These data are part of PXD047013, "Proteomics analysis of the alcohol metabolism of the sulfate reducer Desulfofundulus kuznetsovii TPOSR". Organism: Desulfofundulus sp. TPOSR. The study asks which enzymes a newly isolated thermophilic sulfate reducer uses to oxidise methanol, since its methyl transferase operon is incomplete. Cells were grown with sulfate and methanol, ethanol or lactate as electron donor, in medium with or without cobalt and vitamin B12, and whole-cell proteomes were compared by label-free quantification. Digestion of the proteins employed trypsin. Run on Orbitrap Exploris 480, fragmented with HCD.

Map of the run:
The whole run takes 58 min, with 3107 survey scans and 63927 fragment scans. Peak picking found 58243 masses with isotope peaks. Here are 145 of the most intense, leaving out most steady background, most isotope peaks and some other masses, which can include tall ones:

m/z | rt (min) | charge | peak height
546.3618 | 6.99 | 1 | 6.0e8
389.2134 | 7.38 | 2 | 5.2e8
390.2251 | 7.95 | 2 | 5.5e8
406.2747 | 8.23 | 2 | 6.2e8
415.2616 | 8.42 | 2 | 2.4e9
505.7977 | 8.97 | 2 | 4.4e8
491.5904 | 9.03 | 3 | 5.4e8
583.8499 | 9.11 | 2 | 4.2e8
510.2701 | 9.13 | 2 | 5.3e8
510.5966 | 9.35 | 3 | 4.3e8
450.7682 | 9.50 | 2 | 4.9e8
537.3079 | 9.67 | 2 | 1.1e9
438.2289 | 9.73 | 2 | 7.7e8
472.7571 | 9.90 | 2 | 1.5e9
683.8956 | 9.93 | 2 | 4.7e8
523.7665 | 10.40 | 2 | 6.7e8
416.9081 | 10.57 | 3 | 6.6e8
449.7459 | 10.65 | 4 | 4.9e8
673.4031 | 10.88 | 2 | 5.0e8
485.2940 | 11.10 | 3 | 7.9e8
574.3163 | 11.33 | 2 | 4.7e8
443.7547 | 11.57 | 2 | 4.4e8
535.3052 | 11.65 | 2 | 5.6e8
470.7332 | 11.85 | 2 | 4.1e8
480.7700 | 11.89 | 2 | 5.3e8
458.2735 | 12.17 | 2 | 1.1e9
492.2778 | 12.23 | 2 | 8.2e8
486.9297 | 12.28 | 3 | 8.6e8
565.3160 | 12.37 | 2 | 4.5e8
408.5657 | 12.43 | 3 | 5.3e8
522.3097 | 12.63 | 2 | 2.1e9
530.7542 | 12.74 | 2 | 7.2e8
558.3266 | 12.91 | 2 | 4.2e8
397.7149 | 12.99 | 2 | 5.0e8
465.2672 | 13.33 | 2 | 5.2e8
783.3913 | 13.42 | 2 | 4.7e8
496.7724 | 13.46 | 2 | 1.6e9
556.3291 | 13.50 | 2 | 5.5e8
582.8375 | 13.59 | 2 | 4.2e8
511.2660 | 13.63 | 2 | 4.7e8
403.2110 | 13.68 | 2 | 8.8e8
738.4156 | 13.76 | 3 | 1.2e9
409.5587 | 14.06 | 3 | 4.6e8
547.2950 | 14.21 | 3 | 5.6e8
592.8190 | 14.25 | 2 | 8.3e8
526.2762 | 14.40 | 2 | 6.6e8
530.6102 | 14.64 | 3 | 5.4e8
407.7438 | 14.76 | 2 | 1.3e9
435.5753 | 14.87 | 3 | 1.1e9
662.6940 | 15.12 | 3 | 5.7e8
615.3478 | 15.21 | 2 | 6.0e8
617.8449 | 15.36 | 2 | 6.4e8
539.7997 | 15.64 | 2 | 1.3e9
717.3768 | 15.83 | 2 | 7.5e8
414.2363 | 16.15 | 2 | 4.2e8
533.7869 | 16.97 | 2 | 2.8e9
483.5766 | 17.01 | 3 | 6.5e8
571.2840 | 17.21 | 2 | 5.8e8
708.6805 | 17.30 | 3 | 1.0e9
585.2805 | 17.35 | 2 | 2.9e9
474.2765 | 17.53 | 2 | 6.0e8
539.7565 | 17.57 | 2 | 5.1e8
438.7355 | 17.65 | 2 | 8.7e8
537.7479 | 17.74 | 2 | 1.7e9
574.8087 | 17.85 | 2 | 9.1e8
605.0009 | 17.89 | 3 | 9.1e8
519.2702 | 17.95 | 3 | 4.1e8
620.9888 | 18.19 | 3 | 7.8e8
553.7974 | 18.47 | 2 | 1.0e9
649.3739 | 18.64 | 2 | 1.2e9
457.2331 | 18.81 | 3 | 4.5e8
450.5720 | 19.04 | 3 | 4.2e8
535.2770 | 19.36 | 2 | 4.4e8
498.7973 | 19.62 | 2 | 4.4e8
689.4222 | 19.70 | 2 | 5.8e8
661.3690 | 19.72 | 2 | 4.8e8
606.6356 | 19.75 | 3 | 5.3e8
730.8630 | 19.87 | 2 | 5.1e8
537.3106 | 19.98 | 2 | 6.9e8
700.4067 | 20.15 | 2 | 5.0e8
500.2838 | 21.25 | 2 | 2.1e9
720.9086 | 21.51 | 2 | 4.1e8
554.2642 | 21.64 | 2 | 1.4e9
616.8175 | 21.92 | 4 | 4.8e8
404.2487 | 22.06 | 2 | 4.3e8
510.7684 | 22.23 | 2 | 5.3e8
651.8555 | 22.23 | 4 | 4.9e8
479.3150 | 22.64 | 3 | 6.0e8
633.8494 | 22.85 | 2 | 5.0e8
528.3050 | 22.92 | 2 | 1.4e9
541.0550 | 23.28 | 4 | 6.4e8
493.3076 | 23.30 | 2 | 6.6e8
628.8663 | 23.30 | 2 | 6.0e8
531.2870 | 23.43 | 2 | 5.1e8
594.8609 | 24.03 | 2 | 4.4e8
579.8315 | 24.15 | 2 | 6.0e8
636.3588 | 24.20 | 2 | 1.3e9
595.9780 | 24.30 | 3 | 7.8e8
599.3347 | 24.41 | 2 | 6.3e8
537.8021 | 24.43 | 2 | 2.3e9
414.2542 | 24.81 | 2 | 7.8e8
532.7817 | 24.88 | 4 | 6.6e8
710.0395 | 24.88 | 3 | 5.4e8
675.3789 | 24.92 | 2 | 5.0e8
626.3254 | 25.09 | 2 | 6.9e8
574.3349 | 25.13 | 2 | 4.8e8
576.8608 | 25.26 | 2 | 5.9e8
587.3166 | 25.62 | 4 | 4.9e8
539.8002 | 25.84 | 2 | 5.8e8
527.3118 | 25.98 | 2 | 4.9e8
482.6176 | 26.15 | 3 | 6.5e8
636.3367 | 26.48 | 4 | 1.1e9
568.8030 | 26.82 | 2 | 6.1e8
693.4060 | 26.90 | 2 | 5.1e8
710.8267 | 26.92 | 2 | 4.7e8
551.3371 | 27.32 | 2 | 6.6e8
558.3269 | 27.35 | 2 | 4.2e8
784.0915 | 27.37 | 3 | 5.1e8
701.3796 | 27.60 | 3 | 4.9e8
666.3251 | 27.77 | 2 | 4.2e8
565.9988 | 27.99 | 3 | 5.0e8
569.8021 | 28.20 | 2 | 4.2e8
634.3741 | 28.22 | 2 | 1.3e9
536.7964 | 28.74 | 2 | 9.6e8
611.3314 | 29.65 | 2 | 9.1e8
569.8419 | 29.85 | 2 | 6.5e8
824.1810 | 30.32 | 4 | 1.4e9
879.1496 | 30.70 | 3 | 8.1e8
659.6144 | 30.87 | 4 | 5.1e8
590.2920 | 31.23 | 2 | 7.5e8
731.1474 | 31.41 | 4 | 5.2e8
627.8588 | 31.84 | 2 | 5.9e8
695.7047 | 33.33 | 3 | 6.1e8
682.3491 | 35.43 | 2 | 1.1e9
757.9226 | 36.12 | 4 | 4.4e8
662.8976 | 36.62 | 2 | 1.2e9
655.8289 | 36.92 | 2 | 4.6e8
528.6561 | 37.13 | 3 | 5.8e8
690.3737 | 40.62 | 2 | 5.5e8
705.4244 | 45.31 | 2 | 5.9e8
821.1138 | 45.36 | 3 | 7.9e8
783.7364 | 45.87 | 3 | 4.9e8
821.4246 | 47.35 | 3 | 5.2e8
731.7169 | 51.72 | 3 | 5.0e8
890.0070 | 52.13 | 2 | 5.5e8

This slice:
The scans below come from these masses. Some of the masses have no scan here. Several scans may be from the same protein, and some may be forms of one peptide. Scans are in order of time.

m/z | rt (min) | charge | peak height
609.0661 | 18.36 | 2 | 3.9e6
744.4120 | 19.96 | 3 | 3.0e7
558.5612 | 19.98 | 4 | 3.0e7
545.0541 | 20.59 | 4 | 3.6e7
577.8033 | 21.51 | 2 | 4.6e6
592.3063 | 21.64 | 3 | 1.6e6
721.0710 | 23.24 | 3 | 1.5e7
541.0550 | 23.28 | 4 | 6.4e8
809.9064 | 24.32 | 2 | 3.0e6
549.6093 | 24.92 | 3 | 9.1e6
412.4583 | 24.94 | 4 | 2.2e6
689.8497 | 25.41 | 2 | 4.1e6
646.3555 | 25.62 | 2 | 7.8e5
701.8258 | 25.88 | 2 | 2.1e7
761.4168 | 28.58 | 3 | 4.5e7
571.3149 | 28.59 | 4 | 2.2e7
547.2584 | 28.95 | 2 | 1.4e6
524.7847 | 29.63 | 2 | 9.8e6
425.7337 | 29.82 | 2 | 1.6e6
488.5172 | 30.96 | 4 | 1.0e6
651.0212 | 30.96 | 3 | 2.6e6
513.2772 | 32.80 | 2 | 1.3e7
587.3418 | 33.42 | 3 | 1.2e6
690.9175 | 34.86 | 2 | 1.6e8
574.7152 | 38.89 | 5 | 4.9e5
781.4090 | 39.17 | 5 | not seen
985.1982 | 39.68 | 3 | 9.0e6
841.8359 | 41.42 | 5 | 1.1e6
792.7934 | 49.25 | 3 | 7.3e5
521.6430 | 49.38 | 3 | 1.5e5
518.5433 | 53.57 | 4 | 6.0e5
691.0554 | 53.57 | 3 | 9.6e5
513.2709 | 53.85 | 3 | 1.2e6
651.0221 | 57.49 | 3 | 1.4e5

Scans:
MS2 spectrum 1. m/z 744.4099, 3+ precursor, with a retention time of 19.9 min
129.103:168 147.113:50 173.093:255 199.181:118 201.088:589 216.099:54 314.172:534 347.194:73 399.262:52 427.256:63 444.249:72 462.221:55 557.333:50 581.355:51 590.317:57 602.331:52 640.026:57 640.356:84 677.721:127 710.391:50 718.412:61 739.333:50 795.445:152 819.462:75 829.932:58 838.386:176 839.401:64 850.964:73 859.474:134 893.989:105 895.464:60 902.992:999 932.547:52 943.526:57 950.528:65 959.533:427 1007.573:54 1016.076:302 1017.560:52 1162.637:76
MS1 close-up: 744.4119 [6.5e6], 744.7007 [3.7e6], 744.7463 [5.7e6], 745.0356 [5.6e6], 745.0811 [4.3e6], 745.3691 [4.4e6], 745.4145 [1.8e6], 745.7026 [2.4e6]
Potential peptides: {"AELISQVAEKTELTKKDAEK": 0.99}
Annotation: y1 147.113; y3 347.194; y4 462.221; y5 590.317; y6 718.412; y7 819.462; y8 932.547; y10 1162.637; y12++ 710.391; y14++ 795.445; y15++ 859.474; y16++ 902.992; y17++ 959.533; y17+++ 640.026; y18++ 1016.076; y18+++ 677.721; b2 201.088; b3 314.172; b4 427.256; y1-H2O 129.103; y15-NH3++ 850.964; y16-H2O++ 893.989; y17-H2O++ 950.528; a2 173.093; a4 399.262; int(SQ) 216.099; y17+++ M+1 640.356

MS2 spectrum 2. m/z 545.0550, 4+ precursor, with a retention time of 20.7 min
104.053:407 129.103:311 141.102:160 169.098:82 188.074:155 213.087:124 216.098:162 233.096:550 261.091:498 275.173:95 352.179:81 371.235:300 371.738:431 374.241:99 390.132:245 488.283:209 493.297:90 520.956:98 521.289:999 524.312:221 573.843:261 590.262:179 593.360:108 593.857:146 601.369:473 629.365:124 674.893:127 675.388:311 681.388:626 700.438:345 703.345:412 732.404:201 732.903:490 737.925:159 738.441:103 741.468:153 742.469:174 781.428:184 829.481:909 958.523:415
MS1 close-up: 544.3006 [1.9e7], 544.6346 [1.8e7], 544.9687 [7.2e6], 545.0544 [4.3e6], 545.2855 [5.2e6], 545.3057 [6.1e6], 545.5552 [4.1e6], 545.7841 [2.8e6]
Potential peptides: {"M(ox)NKAELISQVAEKTELTKK": 0.90}
Annotation: y9++ 524.312; y10++ 573.843; y12++ 681.388; y13++ 737.925; b5 590.262; b6 703.345; b6++ 352.179; y1-H2O 129.103; y11-NH3++ 629.365; Imm-M 104.053

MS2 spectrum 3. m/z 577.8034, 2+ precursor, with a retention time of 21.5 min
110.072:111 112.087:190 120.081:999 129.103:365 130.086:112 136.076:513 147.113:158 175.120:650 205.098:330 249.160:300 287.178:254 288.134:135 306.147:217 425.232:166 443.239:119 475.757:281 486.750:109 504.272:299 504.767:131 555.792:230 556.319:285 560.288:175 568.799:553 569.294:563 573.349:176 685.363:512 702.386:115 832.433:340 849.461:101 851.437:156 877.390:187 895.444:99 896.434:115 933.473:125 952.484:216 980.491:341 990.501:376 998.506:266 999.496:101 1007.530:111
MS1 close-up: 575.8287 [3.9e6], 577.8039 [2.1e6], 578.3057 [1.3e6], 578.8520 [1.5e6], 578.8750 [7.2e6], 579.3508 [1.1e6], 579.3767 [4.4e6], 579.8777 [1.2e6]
Potential peptides: {"FGTFEIRER": 0.99}
Annotation: y1 175.120; y4 573.349; y4++ 287.178; y5 702.386; y6 849.461; y6++ 425.232; y7++ 475.757; y8 1007.530; y8++ 504.272; b2 205.098; b3 306.147; b7 851.437; b8 980.491; y3-NH3 443.239; y4-NH3 556.319; y5-NH3 685.363; y6-NH3 832.433; y7-NH3 933.473; y8-NH3 990.501; b3-H2O 288.134; prec-H2O++ 568.799; prec-NH3++ 569.294; Imm-R-NH3 112.087; Imm-F 120.081

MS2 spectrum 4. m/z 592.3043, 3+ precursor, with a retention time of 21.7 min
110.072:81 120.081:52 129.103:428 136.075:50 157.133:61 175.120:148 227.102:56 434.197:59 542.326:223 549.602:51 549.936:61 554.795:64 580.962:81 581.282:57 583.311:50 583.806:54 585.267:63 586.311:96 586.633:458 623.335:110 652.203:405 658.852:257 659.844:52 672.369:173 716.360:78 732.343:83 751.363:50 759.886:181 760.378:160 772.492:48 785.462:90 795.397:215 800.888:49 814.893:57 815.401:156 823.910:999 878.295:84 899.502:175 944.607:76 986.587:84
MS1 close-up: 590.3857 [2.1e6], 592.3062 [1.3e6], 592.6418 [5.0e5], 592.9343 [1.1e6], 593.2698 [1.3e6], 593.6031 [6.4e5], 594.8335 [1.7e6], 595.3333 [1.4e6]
Potential peptides: {"KGASDAHAEFMSLVRR": 0.90}
Annotation: y1 175.120; y9++ 554.795; y10++ 623.335; y11++ 658.852; y12++ 716.360; y13++ 759.886; y14++ 795.397; y15++ 823.910; b9++ 434.197; b15++ 800.888; y13-NH3++ 751.363; y15-H2O++ 814.893; y15-NH3++ 815.401; b3-H2O++ 120.081; prec-H2O+++ 586.311; prec-NH3+++ 586.633; Imm-H 110.072

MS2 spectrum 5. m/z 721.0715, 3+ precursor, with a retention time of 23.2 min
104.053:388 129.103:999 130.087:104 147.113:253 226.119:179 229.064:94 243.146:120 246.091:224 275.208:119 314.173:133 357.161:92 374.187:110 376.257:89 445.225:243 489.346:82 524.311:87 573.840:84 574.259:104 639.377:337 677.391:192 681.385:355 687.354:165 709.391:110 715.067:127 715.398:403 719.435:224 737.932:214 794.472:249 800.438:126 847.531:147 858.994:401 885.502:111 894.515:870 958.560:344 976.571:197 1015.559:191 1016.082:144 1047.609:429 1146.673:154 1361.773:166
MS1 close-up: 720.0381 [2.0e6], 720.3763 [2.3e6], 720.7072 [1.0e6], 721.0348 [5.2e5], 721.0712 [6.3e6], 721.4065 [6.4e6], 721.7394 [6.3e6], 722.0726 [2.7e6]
Relative to scan 2, this peptide measures about 16.00 Da lighter. Shared peaks include scan 2's y9++, y10++, y12++ and y13++. Shifted by that mass: scan 2's b6 to 687.354.
Potential peptides: {"MNKAELISQVAEKTELTKK": 0.99}
Annotation: y1 147.113; y2 275.208; y3 376.257; y4 489.346; y6 719.435; y7 847.531; y8 976.571; y9 1047.609; y9++ 524.311; y10 1146.673; y10++ 573.840; y12 1361.773; y12++ 681.385; y13++ 737.932; y14++ 794.472; y15++ 858.994; y16++ 894.515; y17++ 958.560; y17+++ 639.377; y18+++ 677.391; b2 246.091; b3 374.187; b4 445.225; b6 687.354; b7 800.438; y1-H2O 129.103; y1-NH3 130.087; y16-H2O++ 885.502; b2-NH3 229.064; b3-NH3 357.161; prec-H2O+++ 715.067; prec-NH3+++ 715.398; int(NK) 243.146; int(AEL) 314.173; Imm-M 104.053

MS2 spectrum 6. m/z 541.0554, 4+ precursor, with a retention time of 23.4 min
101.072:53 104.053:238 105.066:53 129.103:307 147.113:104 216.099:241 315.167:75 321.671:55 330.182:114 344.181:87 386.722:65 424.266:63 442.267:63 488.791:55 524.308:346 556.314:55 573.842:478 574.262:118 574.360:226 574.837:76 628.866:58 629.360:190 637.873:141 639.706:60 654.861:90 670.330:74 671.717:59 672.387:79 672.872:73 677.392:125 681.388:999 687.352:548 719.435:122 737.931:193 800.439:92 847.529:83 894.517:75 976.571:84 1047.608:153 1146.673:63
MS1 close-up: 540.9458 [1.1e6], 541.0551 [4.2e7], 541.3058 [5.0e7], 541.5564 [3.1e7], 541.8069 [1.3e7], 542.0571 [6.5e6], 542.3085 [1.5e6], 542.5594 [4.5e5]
The same neutral mass as scan 5, in a different charge state and at about the same time. The peaks in common include that scan's y9, y9++, y10, y10++, y12++, y13++, y16++ and y18+++.
Potential peptides: {"MNKAELISQVAEKTELTKK": 0.99}
Annotation: y1 147.113; y6 719.435; y7 847.529; y7++ 424.266; y8 976.571; y8++ 488.791; y9 1047.608; y9++ 524.308; y10 1146.673; y10++ 573.842; y11++ 637.873; y12++ 681.388; y13++ 737.931; y16++ 894.517; y18+++ 677.392; b5 574.262; b6 687.352; b6++ 344.181; b7 800.439; y1-H2O 129.103; y11-H2O++ 628.866; y11-NH3++ 629.360; y12-H2O++ 672.387; y12-NH3++ 672.872; b6-NH3 670.330; int(SQ) 216.099; int(SQV) 315.167; int(KAEL) 442.267; Imm-Q 101.072; Imm-M 104.053

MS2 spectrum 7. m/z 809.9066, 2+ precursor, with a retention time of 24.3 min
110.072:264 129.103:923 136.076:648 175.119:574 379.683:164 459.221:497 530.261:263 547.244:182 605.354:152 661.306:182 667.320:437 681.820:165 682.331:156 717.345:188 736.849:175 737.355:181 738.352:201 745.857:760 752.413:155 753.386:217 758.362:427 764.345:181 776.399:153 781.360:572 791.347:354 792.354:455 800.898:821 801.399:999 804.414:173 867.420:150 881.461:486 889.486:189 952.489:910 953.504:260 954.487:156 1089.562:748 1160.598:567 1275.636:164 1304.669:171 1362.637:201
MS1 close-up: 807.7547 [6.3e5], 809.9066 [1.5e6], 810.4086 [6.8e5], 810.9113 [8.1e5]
Against scan 4, this peptide measures about 156.09 Da lighter. Recurring here: that scan's y1. Moved by the same mass, divided by the ion's charge: scan 4's y14++ to 717.345 (y13++ here), y15++ to 745.857 (y14++ here).
Potential peptides: {"KGASDAHAEFMSLVR": 0.99}
Annotation: y1 175.119; y5 605.354; y6 752.413; y7 881.461; y8 952.489; y9 1089.562; y10 1160.598; y11 1275.636; y12 1362.637; y12++ 681.820; y13++ 717.345; y14++ 745.857; b5 459.221; b6 530.261; b7 667.320; b8 738.352; y14-H2O++ 736.849; y14-NH3++ 737.355; prec-H2O++ 800.898; prec-NH3++ 801.399; Imm-H 110.072

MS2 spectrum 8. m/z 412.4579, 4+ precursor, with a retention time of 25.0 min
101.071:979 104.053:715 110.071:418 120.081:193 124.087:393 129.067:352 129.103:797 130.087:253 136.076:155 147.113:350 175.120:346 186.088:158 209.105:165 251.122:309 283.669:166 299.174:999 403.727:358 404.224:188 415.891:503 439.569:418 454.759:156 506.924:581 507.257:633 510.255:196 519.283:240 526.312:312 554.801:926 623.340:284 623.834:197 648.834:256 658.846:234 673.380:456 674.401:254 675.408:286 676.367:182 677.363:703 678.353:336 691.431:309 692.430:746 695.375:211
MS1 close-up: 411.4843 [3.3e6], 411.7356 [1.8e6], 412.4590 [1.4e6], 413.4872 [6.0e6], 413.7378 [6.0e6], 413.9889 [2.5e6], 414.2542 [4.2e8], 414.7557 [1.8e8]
Against scan 4, the neutral mass is about 128.09 Da lighter. Recurring here: scan 4's y1, y9++, y10++ and y11++.
Potential peptides: {"GASDAHAEFMSLVRR": 0.99}
Annotation: y1 175.120; y7++ 454.759; y8++ 519.283; y9++ 554.801; y10++ 623.340; y10+++ 415.891; y11++ 658.846; y11+++ 439.569; y13+++ 506.924; b2 129.067; a2 101.071; int(AH) 209.105; Imm-M 104.053; Imm-H 110.071; Imm-F 120.081; y13+++ M+1 507.257

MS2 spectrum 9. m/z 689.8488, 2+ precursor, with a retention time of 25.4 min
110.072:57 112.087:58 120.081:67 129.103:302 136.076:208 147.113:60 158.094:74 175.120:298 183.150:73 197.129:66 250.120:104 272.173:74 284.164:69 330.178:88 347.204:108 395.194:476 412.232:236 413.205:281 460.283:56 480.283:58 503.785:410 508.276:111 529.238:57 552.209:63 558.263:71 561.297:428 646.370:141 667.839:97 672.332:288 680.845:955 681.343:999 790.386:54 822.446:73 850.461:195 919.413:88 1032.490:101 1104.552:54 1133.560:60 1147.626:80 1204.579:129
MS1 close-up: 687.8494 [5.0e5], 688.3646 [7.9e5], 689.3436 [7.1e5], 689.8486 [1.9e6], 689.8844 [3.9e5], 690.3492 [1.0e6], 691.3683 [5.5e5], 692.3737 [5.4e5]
Potential peptides: {"QEDRGFWITAR": 0.99}
Annotation: y1 175.120; y3 347.204; y4 460.283; y5 646.370; y7 850.461; y8++ 503.785; y9++ 561.297; b4 529.238; b7 919.413; b8 1032.490; b10 1204.579; y1-NH3 158.094; y3-NH3 330.178; y9-NH3 1104.552; b9-H2O++ 558.263; prec-H2O++ 680.845; prec-NH3++ 681.343; Imm-R-NH3 112.087; Imm-F 120.081

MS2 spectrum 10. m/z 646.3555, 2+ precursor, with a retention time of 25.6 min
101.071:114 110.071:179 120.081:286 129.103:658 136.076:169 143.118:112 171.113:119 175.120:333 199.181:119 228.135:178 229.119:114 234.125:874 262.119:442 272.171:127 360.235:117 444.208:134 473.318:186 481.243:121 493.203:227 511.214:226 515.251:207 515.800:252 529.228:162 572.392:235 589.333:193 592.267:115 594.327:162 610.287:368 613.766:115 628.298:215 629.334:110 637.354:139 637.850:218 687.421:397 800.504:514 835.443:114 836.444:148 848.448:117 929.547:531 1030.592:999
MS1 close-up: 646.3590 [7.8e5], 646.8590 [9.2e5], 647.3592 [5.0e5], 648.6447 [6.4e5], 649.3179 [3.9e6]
Potential peptides: {"NFTELDVIKGR": 0.99}
Annotation: y1 175.120; y3 360.235; y4 473.318; y5 572.392; y6 687.421; y7 800.504; y8 929.547; y9 1030.592; y9++ 515.800; y10++ 589.333; b2 262.119; a2 234.125; prec-H2O++ 637.354; prec-NH3++ 637.850; int(LD) 229.119; Imm-F 120.081

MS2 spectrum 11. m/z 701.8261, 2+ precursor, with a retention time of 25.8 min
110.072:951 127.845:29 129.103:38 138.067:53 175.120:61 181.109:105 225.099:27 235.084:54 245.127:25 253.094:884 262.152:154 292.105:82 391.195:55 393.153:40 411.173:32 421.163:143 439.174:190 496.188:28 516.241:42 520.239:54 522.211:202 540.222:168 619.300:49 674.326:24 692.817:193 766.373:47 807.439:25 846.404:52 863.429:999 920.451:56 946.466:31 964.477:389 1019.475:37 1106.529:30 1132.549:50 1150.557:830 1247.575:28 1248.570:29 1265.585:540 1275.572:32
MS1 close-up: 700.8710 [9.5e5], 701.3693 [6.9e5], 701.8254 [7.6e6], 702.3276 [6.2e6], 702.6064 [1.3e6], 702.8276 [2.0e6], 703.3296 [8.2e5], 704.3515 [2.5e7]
Potential peptides: {"HDWTPFVEESR": 0.99}
Annotation: y1 175.120; y2 262.152; y3 391.195; y4 520.239; y6 766.373; y7 863.429; y8 964.477; y9 1150.557; y10 1265.585; b2 253.094; b3 439.174; b4 540.222; y2-NH3 245.127; y7-NH3 846.404; y8-H2O 946.466; y9-H2O 1132.549; y10-H2O 1247.575; b2-H2O 235.084; b3-H2O 421.163; b4-H2O 522.211; a2 225.099; prec-H2O++ 692.817; Imm-H 110.072; y10-H2O M+1 1248.570

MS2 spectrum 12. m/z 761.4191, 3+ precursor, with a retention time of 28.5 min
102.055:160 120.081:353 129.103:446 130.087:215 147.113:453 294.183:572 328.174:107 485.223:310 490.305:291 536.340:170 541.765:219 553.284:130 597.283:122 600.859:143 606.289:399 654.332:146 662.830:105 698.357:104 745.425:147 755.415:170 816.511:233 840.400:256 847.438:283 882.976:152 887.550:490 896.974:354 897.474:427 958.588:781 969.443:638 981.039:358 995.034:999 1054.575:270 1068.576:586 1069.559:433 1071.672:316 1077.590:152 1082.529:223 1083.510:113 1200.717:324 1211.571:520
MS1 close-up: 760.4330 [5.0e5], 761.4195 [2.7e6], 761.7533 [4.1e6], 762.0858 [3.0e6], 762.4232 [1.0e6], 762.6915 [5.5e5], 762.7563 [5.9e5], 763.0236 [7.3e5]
Potential peptides: {"GRNPQTGEEIEIAAARVPVFK": 0.99}
Annotation: y1 147.113; y2 294.183; y4 490.305; y7 816.511; y8 887.550; y9 958.588; y10 1071.672; y10++ 536.340; y11 1200.717; y11++ 600.859; b3 328.174; b5 553.284; b6 654.332; b8 840.400; b9 969.443; b9++ 485.223; b10 1082.529; b10++ 541.765; b11 1211.571; b11++ 606.289; b12++ 662.830; b13++ 698.357; b16++ 847.438; b17++ 896.974; b19++ 995.034; b20++ 1068.576; y1-H2O 129.103; y1-NH3 130.087; b11-H2O++ 597.283; prec-H2O+++ 755.415; Imm-E 102.055; Imm-F 120.081; b17++ M+1 897.474

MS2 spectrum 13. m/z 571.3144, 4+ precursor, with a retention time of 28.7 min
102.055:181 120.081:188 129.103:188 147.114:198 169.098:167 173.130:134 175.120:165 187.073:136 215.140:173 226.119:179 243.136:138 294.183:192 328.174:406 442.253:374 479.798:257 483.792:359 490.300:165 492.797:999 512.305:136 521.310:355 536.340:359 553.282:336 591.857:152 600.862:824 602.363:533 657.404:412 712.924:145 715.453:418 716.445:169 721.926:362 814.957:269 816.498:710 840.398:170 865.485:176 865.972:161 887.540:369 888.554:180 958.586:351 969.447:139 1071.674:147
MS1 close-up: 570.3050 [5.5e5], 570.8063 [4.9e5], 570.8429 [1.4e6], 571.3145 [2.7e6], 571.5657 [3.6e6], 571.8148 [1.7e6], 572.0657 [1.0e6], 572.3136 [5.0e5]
The same neutral mass as scan 12, in a different charge state and at about the same time. The peaks in common include scan 12's b9, y1, y2, y4, y9, y10, y10++ and y11++.
Potential peptides: {"GRNPQTGEEIEIAAARVPVFK": 0.99}
Annotation: y1 147.114; y2 294.183; y4 490.300; y9 958.586; y9++ 479.798; y10 1071.674; y10++ 536.340; y11++ 600.862; y12++ 657.404; y13++ 721.926; y15++ 814.957; y16++ 865.485; b3 328.174; b5 553.282; b8 840.398; b9 969.447; y1-H2O 129.103; y11-H2O++ 591.857; y13-H2O++ 712.924; int(GE) 187.073; int(EI-CO) 215.140; int(PQ) 226.119; int(EI) 243.136; Imm-E 102.055; Imm-F 120.081
Probably co-isolated: VGPATLSQVLR, charge 2, m/z 570.84; its peaks: y1 175.120; y5 602.363; y6 715.453; y7 816.498; y8 887.540

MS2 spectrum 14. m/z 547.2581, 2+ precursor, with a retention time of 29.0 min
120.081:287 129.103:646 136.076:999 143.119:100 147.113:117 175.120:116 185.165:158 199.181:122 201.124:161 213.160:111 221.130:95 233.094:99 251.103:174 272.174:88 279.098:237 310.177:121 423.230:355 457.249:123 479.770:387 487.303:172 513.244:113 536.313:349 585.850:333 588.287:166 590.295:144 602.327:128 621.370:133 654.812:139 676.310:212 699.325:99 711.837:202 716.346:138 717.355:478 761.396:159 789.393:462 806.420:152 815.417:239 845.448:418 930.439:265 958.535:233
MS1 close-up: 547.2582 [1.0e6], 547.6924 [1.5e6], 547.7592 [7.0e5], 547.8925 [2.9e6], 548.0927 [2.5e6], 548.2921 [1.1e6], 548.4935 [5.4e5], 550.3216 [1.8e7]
Potential peptides: {"YDVQMFYK": 0.99}
Annotation: y1 147.113; y2 310.177; y3 457.249; y4 588.287; y5 716.346; y6 815.417; y7 930.439; b2 279.098; y1-H2O 129.103; y5-NH3 699.325; a2 251.103; Imm-F 120.081; Imm-Y 136.076
Probably co-isolated: RPDGSYIKFDENAAVIIKDDKSPR, charge 5, m/z 547.69; its peaks: y1 175.120; y2 272.174; y4 487.303; b5 513.244; y5 602.327; b6 676.310; y6 717.355; b7 789.393; y7 845.448; y8 958.535

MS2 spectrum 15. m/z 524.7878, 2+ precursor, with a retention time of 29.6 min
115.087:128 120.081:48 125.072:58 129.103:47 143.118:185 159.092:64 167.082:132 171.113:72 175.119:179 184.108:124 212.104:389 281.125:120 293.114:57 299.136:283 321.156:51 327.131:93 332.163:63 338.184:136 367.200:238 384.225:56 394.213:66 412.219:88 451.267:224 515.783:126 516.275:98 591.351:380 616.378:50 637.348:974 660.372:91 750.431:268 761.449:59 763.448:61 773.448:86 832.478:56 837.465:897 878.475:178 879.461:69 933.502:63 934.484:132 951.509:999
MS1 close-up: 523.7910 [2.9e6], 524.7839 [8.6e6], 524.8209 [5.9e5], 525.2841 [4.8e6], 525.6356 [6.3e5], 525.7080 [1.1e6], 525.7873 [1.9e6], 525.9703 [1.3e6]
Potential peptides: {"PNSIWLYR": 0.90}
Annotation: y1 175.119; y2 338.184; y3 451.267; y4 637.348; y5 750.431; y6 837.465; y7 951.509; b2 212.104; b3 299.136; b4 412.219; y2-NH3 321.156; y7-H2O 933.502; y7-NH3 934.484; b3-H2O 281.125; b4-H2O 394.213; a2 184.108; a4 384.225; prec-H2O++ 515.783; prec-NH3++ 516.275; Imm-W 159.092

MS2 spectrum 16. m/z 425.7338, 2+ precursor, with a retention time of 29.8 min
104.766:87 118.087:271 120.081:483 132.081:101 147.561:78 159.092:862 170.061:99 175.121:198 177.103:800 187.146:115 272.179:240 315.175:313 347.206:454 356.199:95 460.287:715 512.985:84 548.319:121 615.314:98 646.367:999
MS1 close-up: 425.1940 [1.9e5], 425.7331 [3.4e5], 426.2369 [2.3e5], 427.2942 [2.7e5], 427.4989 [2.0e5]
Relative to scan 9, this peptide measures about 528.23 Da lighter. Shared peaks include scan 9's y1, y3, y4 and y5.
Potential peptides: {"GFWITAR": 0.95}
Annotation: y1 175.121; y3 347.206; y4 460.287; y5 646.367; y5-NH3++ 315.175; a2 177.103; Imm-F 120.081; Imm-W 159.092

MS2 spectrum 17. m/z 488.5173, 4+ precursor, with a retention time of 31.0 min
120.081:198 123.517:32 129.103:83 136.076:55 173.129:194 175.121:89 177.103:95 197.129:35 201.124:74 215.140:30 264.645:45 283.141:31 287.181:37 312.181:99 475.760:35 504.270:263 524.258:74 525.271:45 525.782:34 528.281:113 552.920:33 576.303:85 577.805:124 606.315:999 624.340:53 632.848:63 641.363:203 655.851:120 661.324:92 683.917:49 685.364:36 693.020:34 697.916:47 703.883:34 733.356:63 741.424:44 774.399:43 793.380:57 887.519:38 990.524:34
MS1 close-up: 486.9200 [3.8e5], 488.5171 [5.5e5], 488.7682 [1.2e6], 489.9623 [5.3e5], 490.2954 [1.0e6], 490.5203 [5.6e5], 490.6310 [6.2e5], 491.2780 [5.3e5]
Compared with scan 3, the neutral mass is about 796.45 Da heavier. Recurring here: scan 3's y1, y4++, y7++ and y8++.
Potential peptides: {"GDKVQLVGFGTFEIRER": 0.99}
Annotation: y1 175.121; y4++ 287.181; y7++ 475.760; y8++ 504.270; y9++ 577.805; y10++ 606.315; y11++ 655.851; b5 528.281; b5++ 264.645; b6 641.363; y5-NH3 685.364; y12-NH3++ 703.883; b3-H2O 283.141; b6-NH3 624.340; b6-H2O++ 312.181; Imm-F 120.081

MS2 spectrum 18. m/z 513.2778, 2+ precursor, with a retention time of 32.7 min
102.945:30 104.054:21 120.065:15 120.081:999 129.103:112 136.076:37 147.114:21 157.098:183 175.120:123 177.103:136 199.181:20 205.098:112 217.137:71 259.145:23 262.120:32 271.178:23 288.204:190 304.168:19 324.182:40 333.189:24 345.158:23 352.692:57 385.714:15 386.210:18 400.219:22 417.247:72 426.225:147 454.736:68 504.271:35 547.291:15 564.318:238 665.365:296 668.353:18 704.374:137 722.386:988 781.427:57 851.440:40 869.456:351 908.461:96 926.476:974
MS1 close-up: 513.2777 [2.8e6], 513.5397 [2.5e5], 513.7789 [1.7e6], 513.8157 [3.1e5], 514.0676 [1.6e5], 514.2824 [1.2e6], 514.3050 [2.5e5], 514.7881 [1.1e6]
Potential peptides: {"VGFGTFEIR": 0.99}
Annotation: y1 175.120; y2 288.204; y3 417.247; y4 564.318; y5 665.365; y5++ 333.189; y6 722.386; y7 869.456; y8 926.476; b2 157.098; b3 304.168; b8 851.440; y2-NH3 271.178; y3-NH3 400.219; y4-NH3 547.291; y5-H2O++ 324.182; y6-H2O 704.374; y6-H2O++ 352.692; y7-H2O++ 426.225; y8-H2O 908.461; y8-H2O++ 454.736; a2 129.103; prec-H2O++ 504.271; int(GF-CO) 177.103; int(GF) 205.098; int(GFG) 262.120; Imm-F 120.081

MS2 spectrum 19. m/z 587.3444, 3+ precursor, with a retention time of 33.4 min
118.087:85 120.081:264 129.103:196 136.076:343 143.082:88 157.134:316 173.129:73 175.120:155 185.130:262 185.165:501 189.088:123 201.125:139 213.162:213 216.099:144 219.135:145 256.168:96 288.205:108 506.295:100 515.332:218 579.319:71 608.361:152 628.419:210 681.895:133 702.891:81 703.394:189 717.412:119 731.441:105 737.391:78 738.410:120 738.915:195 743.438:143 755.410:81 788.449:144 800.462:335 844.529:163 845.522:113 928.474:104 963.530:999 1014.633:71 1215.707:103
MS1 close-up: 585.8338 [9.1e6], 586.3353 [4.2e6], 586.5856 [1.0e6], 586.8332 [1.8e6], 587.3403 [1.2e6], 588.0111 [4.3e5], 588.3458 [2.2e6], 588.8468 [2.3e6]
Potential peptides: {"ALAAAFSNAVLIDKISR": 0.99}
Annotation: y1 175.120; y6 731.441; y7 844.529; y9 1014.633; y11 1215.707; y11++ 608.361; y12++ 681.895; y13++ 717.412; y15++ 788.449; b2 185.130; b3 256.168; a2 157.134; Imm-F 120.081

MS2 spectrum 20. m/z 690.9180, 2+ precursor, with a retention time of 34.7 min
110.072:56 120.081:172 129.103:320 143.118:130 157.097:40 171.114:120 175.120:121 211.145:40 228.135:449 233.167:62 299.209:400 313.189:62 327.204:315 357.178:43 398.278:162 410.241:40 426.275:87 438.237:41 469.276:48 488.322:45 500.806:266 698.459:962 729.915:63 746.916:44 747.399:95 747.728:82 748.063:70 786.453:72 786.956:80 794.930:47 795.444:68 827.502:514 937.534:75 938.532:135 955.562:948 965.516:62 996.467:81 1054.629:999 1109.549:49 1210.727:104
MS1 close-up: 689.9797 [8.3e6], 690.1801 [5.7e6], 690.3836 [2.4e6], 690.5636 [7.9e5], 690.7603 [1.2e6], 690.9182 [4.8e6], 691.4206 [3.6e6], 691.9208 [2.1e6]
Potential peptides: {"GLGVVQEPLSIIR": 0.75}
Annotation: y1 175.120; y4 488.322; y6 698.459; y7 827.502; y8 955.562; y9 1054.629; y11 1210.727; b2 171.114; b3 228.135; b4 327.204; b5 426.275; y8-NH3 938.532; y8-H2O++ 469.276; a2 143.118; a4 299.209; a5 398.278; int(GV-CO) 129.103; int(GV) 157.097; int(PL) 211.145; int(VQE) 357.178

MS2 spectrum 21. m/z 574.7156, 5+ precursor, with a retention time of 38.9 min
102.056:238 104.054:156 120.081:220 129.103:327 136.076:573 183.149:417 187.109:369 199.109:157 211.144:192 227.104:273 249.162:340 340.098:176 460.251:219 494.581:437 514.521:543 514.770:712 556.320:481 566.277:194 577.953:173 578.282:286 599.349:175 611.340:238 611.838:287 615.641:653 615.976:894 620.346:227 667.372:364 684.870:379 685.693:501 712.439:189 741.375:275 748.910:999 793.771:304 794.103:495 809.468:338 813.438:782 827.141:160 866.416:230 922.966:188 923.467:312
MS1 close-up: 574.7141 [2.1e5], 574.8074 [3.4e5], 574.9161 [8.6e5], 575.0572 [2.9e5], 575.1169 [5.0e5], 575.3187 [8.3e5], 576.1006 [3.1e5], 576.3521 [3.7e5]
Potential peptides: {"LYDVAEEIKLDIVEQTLAHTKPTSR": 0.60}
Annotation: y4 460.251; y10++ 556.320; y11++ 620.346; y12++ 684.870; y21+++ 793.771; y11-H2O++ 611.340; y11-NH3++ 611.838; a2 249.162; Imm-E 102.056; Imm-Y 136.076; y21+++ M+1 794.103

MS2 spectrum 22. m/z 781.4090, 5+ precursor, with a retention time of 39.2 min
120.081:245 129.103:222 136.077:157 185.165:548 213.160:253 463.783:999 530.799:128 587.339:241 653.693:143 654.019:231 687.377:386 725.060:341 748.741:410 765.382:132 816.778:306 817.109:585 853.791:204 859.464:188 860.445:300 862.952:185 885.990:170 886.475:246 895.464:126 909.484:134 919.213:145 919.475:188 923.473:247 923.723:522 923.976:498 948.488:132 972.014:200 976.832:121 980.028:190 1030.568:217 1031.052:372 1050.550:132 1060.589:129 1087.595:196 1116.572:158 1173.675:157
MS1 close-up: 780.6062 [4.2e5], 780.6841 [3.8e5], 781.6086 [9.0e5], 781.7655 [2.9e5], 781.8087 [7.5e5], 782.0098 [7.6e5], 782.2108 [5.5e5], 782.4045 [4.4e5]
Potential peptides: {"IVNETQFHNPFQGFALTSTPSEIRFDPLTGQRVR": 0.90}
Annotation: y8++ 463.783; y15++ 885.990; y17++ 980.028; y17+++ 653.693; y18++ 1030.568; y18+++ 687.377; y19+++ 725.060; y20+++ 748.741; y22+++ 816.778; y23+++ 859.464; b2 213.160; a2 185.165; Imm-F 120.081; y22+++ M+1 817.109

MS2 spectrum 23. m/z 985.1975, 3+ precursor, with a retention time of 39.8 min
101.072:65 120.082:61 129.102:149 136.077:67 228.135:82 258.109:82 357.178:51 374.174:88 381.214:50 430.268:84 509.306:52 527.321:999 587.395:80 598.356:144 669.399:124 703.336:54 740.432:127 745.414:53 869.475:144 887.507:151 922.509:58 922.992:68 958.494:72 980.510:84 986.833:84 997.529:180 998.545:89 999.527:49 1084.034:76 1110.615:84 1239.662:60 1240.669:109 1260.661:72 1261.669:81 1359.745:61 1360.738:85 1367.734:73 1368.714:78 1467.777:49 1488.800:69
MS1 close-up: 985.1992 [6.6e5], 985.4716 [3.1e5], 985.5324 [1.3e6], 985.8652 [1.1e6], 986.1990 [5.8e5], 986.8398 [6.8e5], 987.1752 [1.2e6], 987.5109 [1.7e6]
Potential peptides: {"FKVLVNGEPFEVQVQEIQEAAAPPSVK": 0.99}
Annotation: y4 430.268; y5 527.321; y6 598.356; y7 669.399; y8 740.432; y9 869.475; y10 997.529; y11 1110.615; y12 1239.662; y13 1367.734; b5 587.395; b8 887.507; b11 1260.661; b12 1359.745; y1-H2O 129.102; y5-H2O 509.306; y10-NH3 980.510; int(VQ) 228.135; int(QE) 258.109; int(EVQ) 357.178; int(EPF) 374.174; int(PPSV) 381.214; Imm-Q 101.072; Imm-F 120.082; b11 M+1 1261.669; b12 M+1 1360.738

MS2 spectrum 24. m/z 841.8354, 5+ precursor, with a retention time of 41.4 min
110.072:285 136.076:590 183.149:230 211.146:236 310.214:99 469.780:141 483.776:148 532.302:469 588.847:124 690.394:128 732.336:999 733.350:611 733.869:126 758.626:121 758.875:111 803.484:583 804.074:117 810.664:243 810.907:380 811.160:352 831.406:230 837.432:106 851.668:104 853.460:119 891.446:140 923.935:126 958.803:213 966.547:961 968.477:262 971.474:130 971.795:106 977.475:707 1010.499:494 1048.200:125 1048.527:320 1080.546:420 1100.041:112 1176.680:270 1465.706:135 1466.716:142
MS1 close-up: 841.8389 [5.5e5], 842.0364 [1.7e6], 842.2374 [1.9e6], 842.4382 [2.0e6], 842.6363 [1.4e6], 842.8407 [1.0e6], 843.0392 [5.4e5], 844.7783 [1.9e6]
Potential peptides: {"IVGRYTIYPLVGSDFSHLQVLHDEPWTLHVPEEMAR": 0.90}
Annotation: y6 732.336; y7 831.406; y8 968.477; y15++ 923.935; y25+++ 977.475; y26+++ 1010.499; y27+++ 1048.200; y28+++ 1080.546; b6 690.394; b7 803.484; b8 966.547; b8++ 483.776; b9++ 532.302; b10 1176.680; b10++ 588.847; y16-H2O++ 971.474; int(PL-CO) 183.149; int(PL) 211.146; int(PLV) 310.214; Imm-H 110.072; Imm-Y 136.076; y27+++ M+1 1048.527

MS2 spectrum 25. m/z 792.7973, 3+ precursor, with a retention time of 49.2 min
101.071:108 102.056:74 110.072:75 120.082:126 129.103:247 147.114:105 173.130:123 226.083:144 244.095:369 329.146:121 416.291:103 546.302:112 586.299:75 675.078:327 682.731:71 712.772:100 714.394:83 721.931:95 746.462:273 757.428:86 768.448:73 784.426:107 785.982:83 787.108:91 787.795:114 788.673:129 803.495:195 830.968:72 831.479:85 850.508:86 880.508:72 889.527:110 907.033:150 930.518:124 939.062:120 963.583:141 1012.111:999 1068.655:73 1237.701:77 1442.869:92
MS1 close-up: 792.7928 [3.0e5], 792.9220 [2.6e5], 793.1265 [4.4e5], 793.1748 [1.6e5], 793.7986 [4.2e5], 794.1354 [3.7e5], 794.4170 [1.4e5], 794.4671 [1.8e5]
Potential peptides: none found

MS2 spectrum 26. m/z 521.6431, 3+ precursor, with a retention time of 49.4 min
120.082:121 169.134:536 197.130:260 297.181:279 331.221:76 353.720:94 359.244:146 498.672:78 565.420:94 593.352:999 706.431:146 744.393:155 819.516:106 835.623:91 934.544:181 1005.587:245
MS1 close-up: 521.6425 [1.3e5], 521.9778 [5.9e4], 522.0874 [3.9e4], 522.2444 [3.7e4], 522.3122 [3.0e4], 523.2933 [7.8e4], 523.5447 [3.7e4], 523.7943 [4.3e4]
Potential peptides: {"PVFTIADLLPHLAR": 0.99}
Annotation: y3 359.244; y5 593.352; y5++ 297.181; y6 706.431; y6++ 353.720; y7 819.516; y8 934.544; y9 1005.587; b2 197.130; b7 744.393; a2 169.134; Imm-F 120.082

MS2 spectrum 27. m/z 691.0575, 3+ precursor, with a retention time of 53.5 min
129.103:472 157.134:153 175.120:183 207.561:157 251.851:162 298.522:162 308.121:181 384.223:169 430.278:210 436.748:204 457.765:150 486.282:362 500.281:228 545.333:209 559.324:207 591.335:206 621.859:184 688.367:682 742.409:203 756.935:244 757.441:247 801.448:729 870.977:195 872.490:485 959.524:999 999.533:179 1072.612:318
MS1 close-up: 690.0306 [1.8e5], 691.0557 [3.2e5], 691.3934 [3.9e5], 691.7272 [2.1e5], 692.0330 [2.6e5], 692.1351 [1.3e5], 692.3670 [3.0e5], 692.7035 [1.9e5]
Potential peptides: {"KDAEKAVSAVLSAIEEALAR": 0.99}
Annotation: y1 175.120; y4 430.278; y5 559.324; y6 688.367; y7 801.448; y8 872.490; y8++ 436.748; y9 959.524; y10 1072.612; y12++ 621.859; b7 742.409; b10++ 500.281; b12-H2O++ 591.335

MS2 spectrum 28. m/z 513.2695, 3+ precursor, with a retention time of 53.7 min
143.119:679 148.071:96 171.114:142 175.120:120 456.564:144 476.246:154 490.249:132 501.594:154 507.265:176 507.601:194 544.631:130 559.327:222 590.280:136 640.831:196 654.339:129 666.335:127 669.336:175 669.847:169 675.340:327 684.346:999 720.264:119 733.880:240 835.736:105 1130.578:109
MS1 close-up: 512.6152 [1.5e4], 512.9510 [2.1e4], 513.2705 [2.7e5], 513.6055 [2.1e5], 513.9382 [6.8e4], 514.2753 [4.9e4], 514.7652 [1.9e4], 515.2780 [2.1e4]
Potential peptides: {"AVSAVLSAIEEALAR with a calcium ion in place of two protons (+37.947 Da); the site is not settled": 0.40}
Annotation: y1 175.120; y5 559.327; y12++ 640.831; y13++ 684.346; y13+++ 456.564; y14++ 733.880; b2 171.114; y13-H2O++ 675.340; a2 143.119; prec-H2O+++ 507.265; prec-NH3+++ 507.601

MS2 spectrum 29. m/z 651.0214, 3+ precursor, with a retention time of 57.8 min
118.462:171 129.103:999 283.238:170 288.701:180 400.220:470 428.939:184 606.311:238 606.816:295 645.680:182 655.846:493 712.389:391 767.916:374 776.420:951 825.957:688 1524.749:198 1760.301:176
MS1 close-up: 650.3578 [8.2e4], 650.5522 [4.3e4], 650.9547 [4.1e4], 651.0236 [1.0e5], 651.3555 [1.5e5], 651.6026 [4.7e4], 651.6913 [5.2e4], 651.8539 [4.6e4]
Potential peptides: {"GDKVQLVGFGTFEIRER": 0.90}
Annotation: y10++ 606.311; y11++ 655.846; y12++ 712.389; y13++ 776.420; y14++ 825.957; b4 400.220; y10++ M+1 606.816

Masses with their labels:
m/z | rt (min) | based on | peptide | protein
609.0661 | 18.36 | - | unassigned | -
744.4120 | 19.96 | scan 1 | AELISQVAEKTELTKKDAEK | DNA-binding protein HU-beta (A0A1M6DV52)
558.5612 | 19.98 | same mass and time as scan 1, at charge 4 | AELISQVAEKTELTKKDAEK | DNA-binding protein HU-beta (A0A1M6DV52)
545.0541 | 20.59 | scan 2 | M(ox)NKAELISQVAEKTELTKK | DNA-binding protein HU-beta (A0A1M6DV52)
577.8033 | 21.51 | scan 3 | FGTFEIRER | DNA-binding protein HU-beta (A0A1M6DV52)
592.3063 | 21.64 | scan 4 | KGASDAHAEFMSLVRR | M18 family aminopeptidase (A0A1M6D3I5)
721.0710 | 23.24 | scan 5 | MNKAELISQVAEKTELTKK | DNA-binding protein HU-beta (A0A1M6DV52)
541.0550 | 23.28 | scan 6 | MNKAELISQVAEKTELTKK | DNA-binding protein HU-beta (A0A1M6DV52)
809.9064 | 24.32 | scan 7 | KGASDAHAEFMSLVR | M18 family aminopeptidase (A0A1M6D3I5)
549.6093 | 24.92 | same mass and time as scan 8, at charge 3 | GASDAHAEFMSLVRR | M18 family aminopeptidase (A0A1M6D3I5)
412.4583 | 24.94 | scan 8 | GASDAHAEFMSLVRR | M18 family aminopeptidase (A0A1M6D3I5)
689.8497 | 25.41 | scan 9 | QEDRGFWITAR | Galactose-1-phosphate uridylyltransferase (A0A1M6DGM1)
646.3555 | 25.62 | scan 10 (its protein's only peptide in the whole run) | NFTELDVIKGR | Uncharacterized protein (A0A6N7INC6) (rests on one peptide)
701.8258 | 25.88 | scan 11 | HDWTPFVEESR | Galactose-1-phosphate uridylyltransferase (A0A1M6DGM1)
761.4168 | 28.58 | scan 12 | GRNPQTGEEIEIAAARVPVFK | DNA-binding protein HU-beta (A0A1M6DV52)
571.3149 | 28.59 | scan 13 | GRNPQTGEEIEIAAARVPVFK | DNA-binding protein HU-beta (A0A1M6DV52)
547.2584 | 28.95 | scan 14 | YDVQMFYK | Uncharacterized protein (A0A1M6IHZ8)
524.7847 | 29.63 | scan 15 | PNSIWLYR | DUF155 domain-containing protein (A0A1M6IIE6)
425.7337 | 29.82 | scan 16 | GFWITAR | Galactose-1-phosphate uridylyltransferase (A0A1M6DGM1)
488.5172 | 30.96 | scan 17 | GDKVQLVGFGTFEIRER | DNA-binding protein HU-beta (A0A1M6DV52)
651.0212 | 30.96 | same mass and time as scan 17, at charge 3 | GDKVQLVGFGTFEIRER | DNA-binding protein HU-beta (A0A1M6DV52)
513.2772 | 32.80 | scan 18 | VGFGTFEIR | DNA-binding protein HU-beta (A0A1M6DV52)
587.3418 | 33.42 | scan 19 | ALAAAFSNAVLIDKISR | Uncharacterized protein (A0A1M6IHZ8)
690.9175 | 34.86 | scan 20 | GLGVVQEPLSIIR (uncertain) | -
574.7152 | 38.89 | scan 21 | LYDVAEEIKLDIVEQTLAHTKPTSR (uncertain) | DUF155 domain-containing protein (A0A1M6IIE6), if the peptide is right
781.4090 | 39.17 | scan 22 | IVNETQFHNPFQGFALTSTPSEIRFDPLTGQRVR | Galactose-1-phosphate uridylyltransferase (A0A1M6DGM1)
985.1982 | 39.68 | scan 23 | FKVLVNGEPFEVQVQEIQEAAAPPSVK | Glutaconyl-CoA decarboxylase (A0A1M6BJZ0)
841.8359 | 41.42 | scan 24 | IVGRYTIYPLVGSDFSHLQVLHDEPWTLHVPEEMAR | Galactose-1-phosphate uridylyltransferase (A0A1M6DGM1)
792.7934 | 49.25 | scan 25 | unassigned | -
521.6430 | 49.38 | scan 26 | PVFTIADLLPHLAR | M18 family aminopeptidase (A0A1M6D3I5)
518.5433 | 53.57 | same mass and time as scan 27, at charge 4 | KDAEKAVSAVLSAIEEALAR | DNA-binding protein HU-beta (A0A1M6DV52)
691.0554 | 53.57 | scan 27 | KDAEKAVSAVLSAIEEALAR | DNA-binding protein HU-beta (A0A1M6DV52)
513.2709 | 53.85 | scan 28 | AVSAVLSAIEEALAR, carrying a calcium ion in place of two protons (+37.947 Da) at an undetermined site (only a guess) | DNA-binding protein HU-beta (A0A1M6DV52), if the peptide is right
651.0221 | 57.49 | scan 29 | GDKVQLVGFGTFEIRER | DNA-binding protein HU-beta (A0A1M6DV52)

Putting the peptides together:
- Scans 1, 2, 3, 5, 6, 12, 13, 17, 18, 27 and 29: 7 peptides of DNA-binding protein HU-beta (SAMN02745219_01013, A0A1M6DV52, Desulfofundulus thermosubterraneus). These scans cover residues 1-55 and 60-80 of its 92 residues. Scan 28 may belong here too.
- Scans 4, 7, 8 and 26: 4 peptides of M18 family aminopeptidase (SAMN02745219_00808, A0A1M6D3I5, Desulfofundulus thermosubterraneus). These scans cover residues 168-181 and 378-393 of its 464 residues.
- Scans 9, 11, 16, 22 and 24: 5 peptides of Galactose-1-phosphate uridylyltransferase (SAMN02745219_00899, A0A1M6DGM1, Desulfofundulus thermosubterraneus). These scans cover residues 8-41, 53-63 and 289-335 of its 342 residues.
- Scans 14 and 19: 2 peptides of Uncharacterized protein (SAMN02745219_02329, A0A1M6IHZ8, Desulfofundulus thermosubterraneus). These scans cover residues 138-154 and 192-199 of its 244 residues.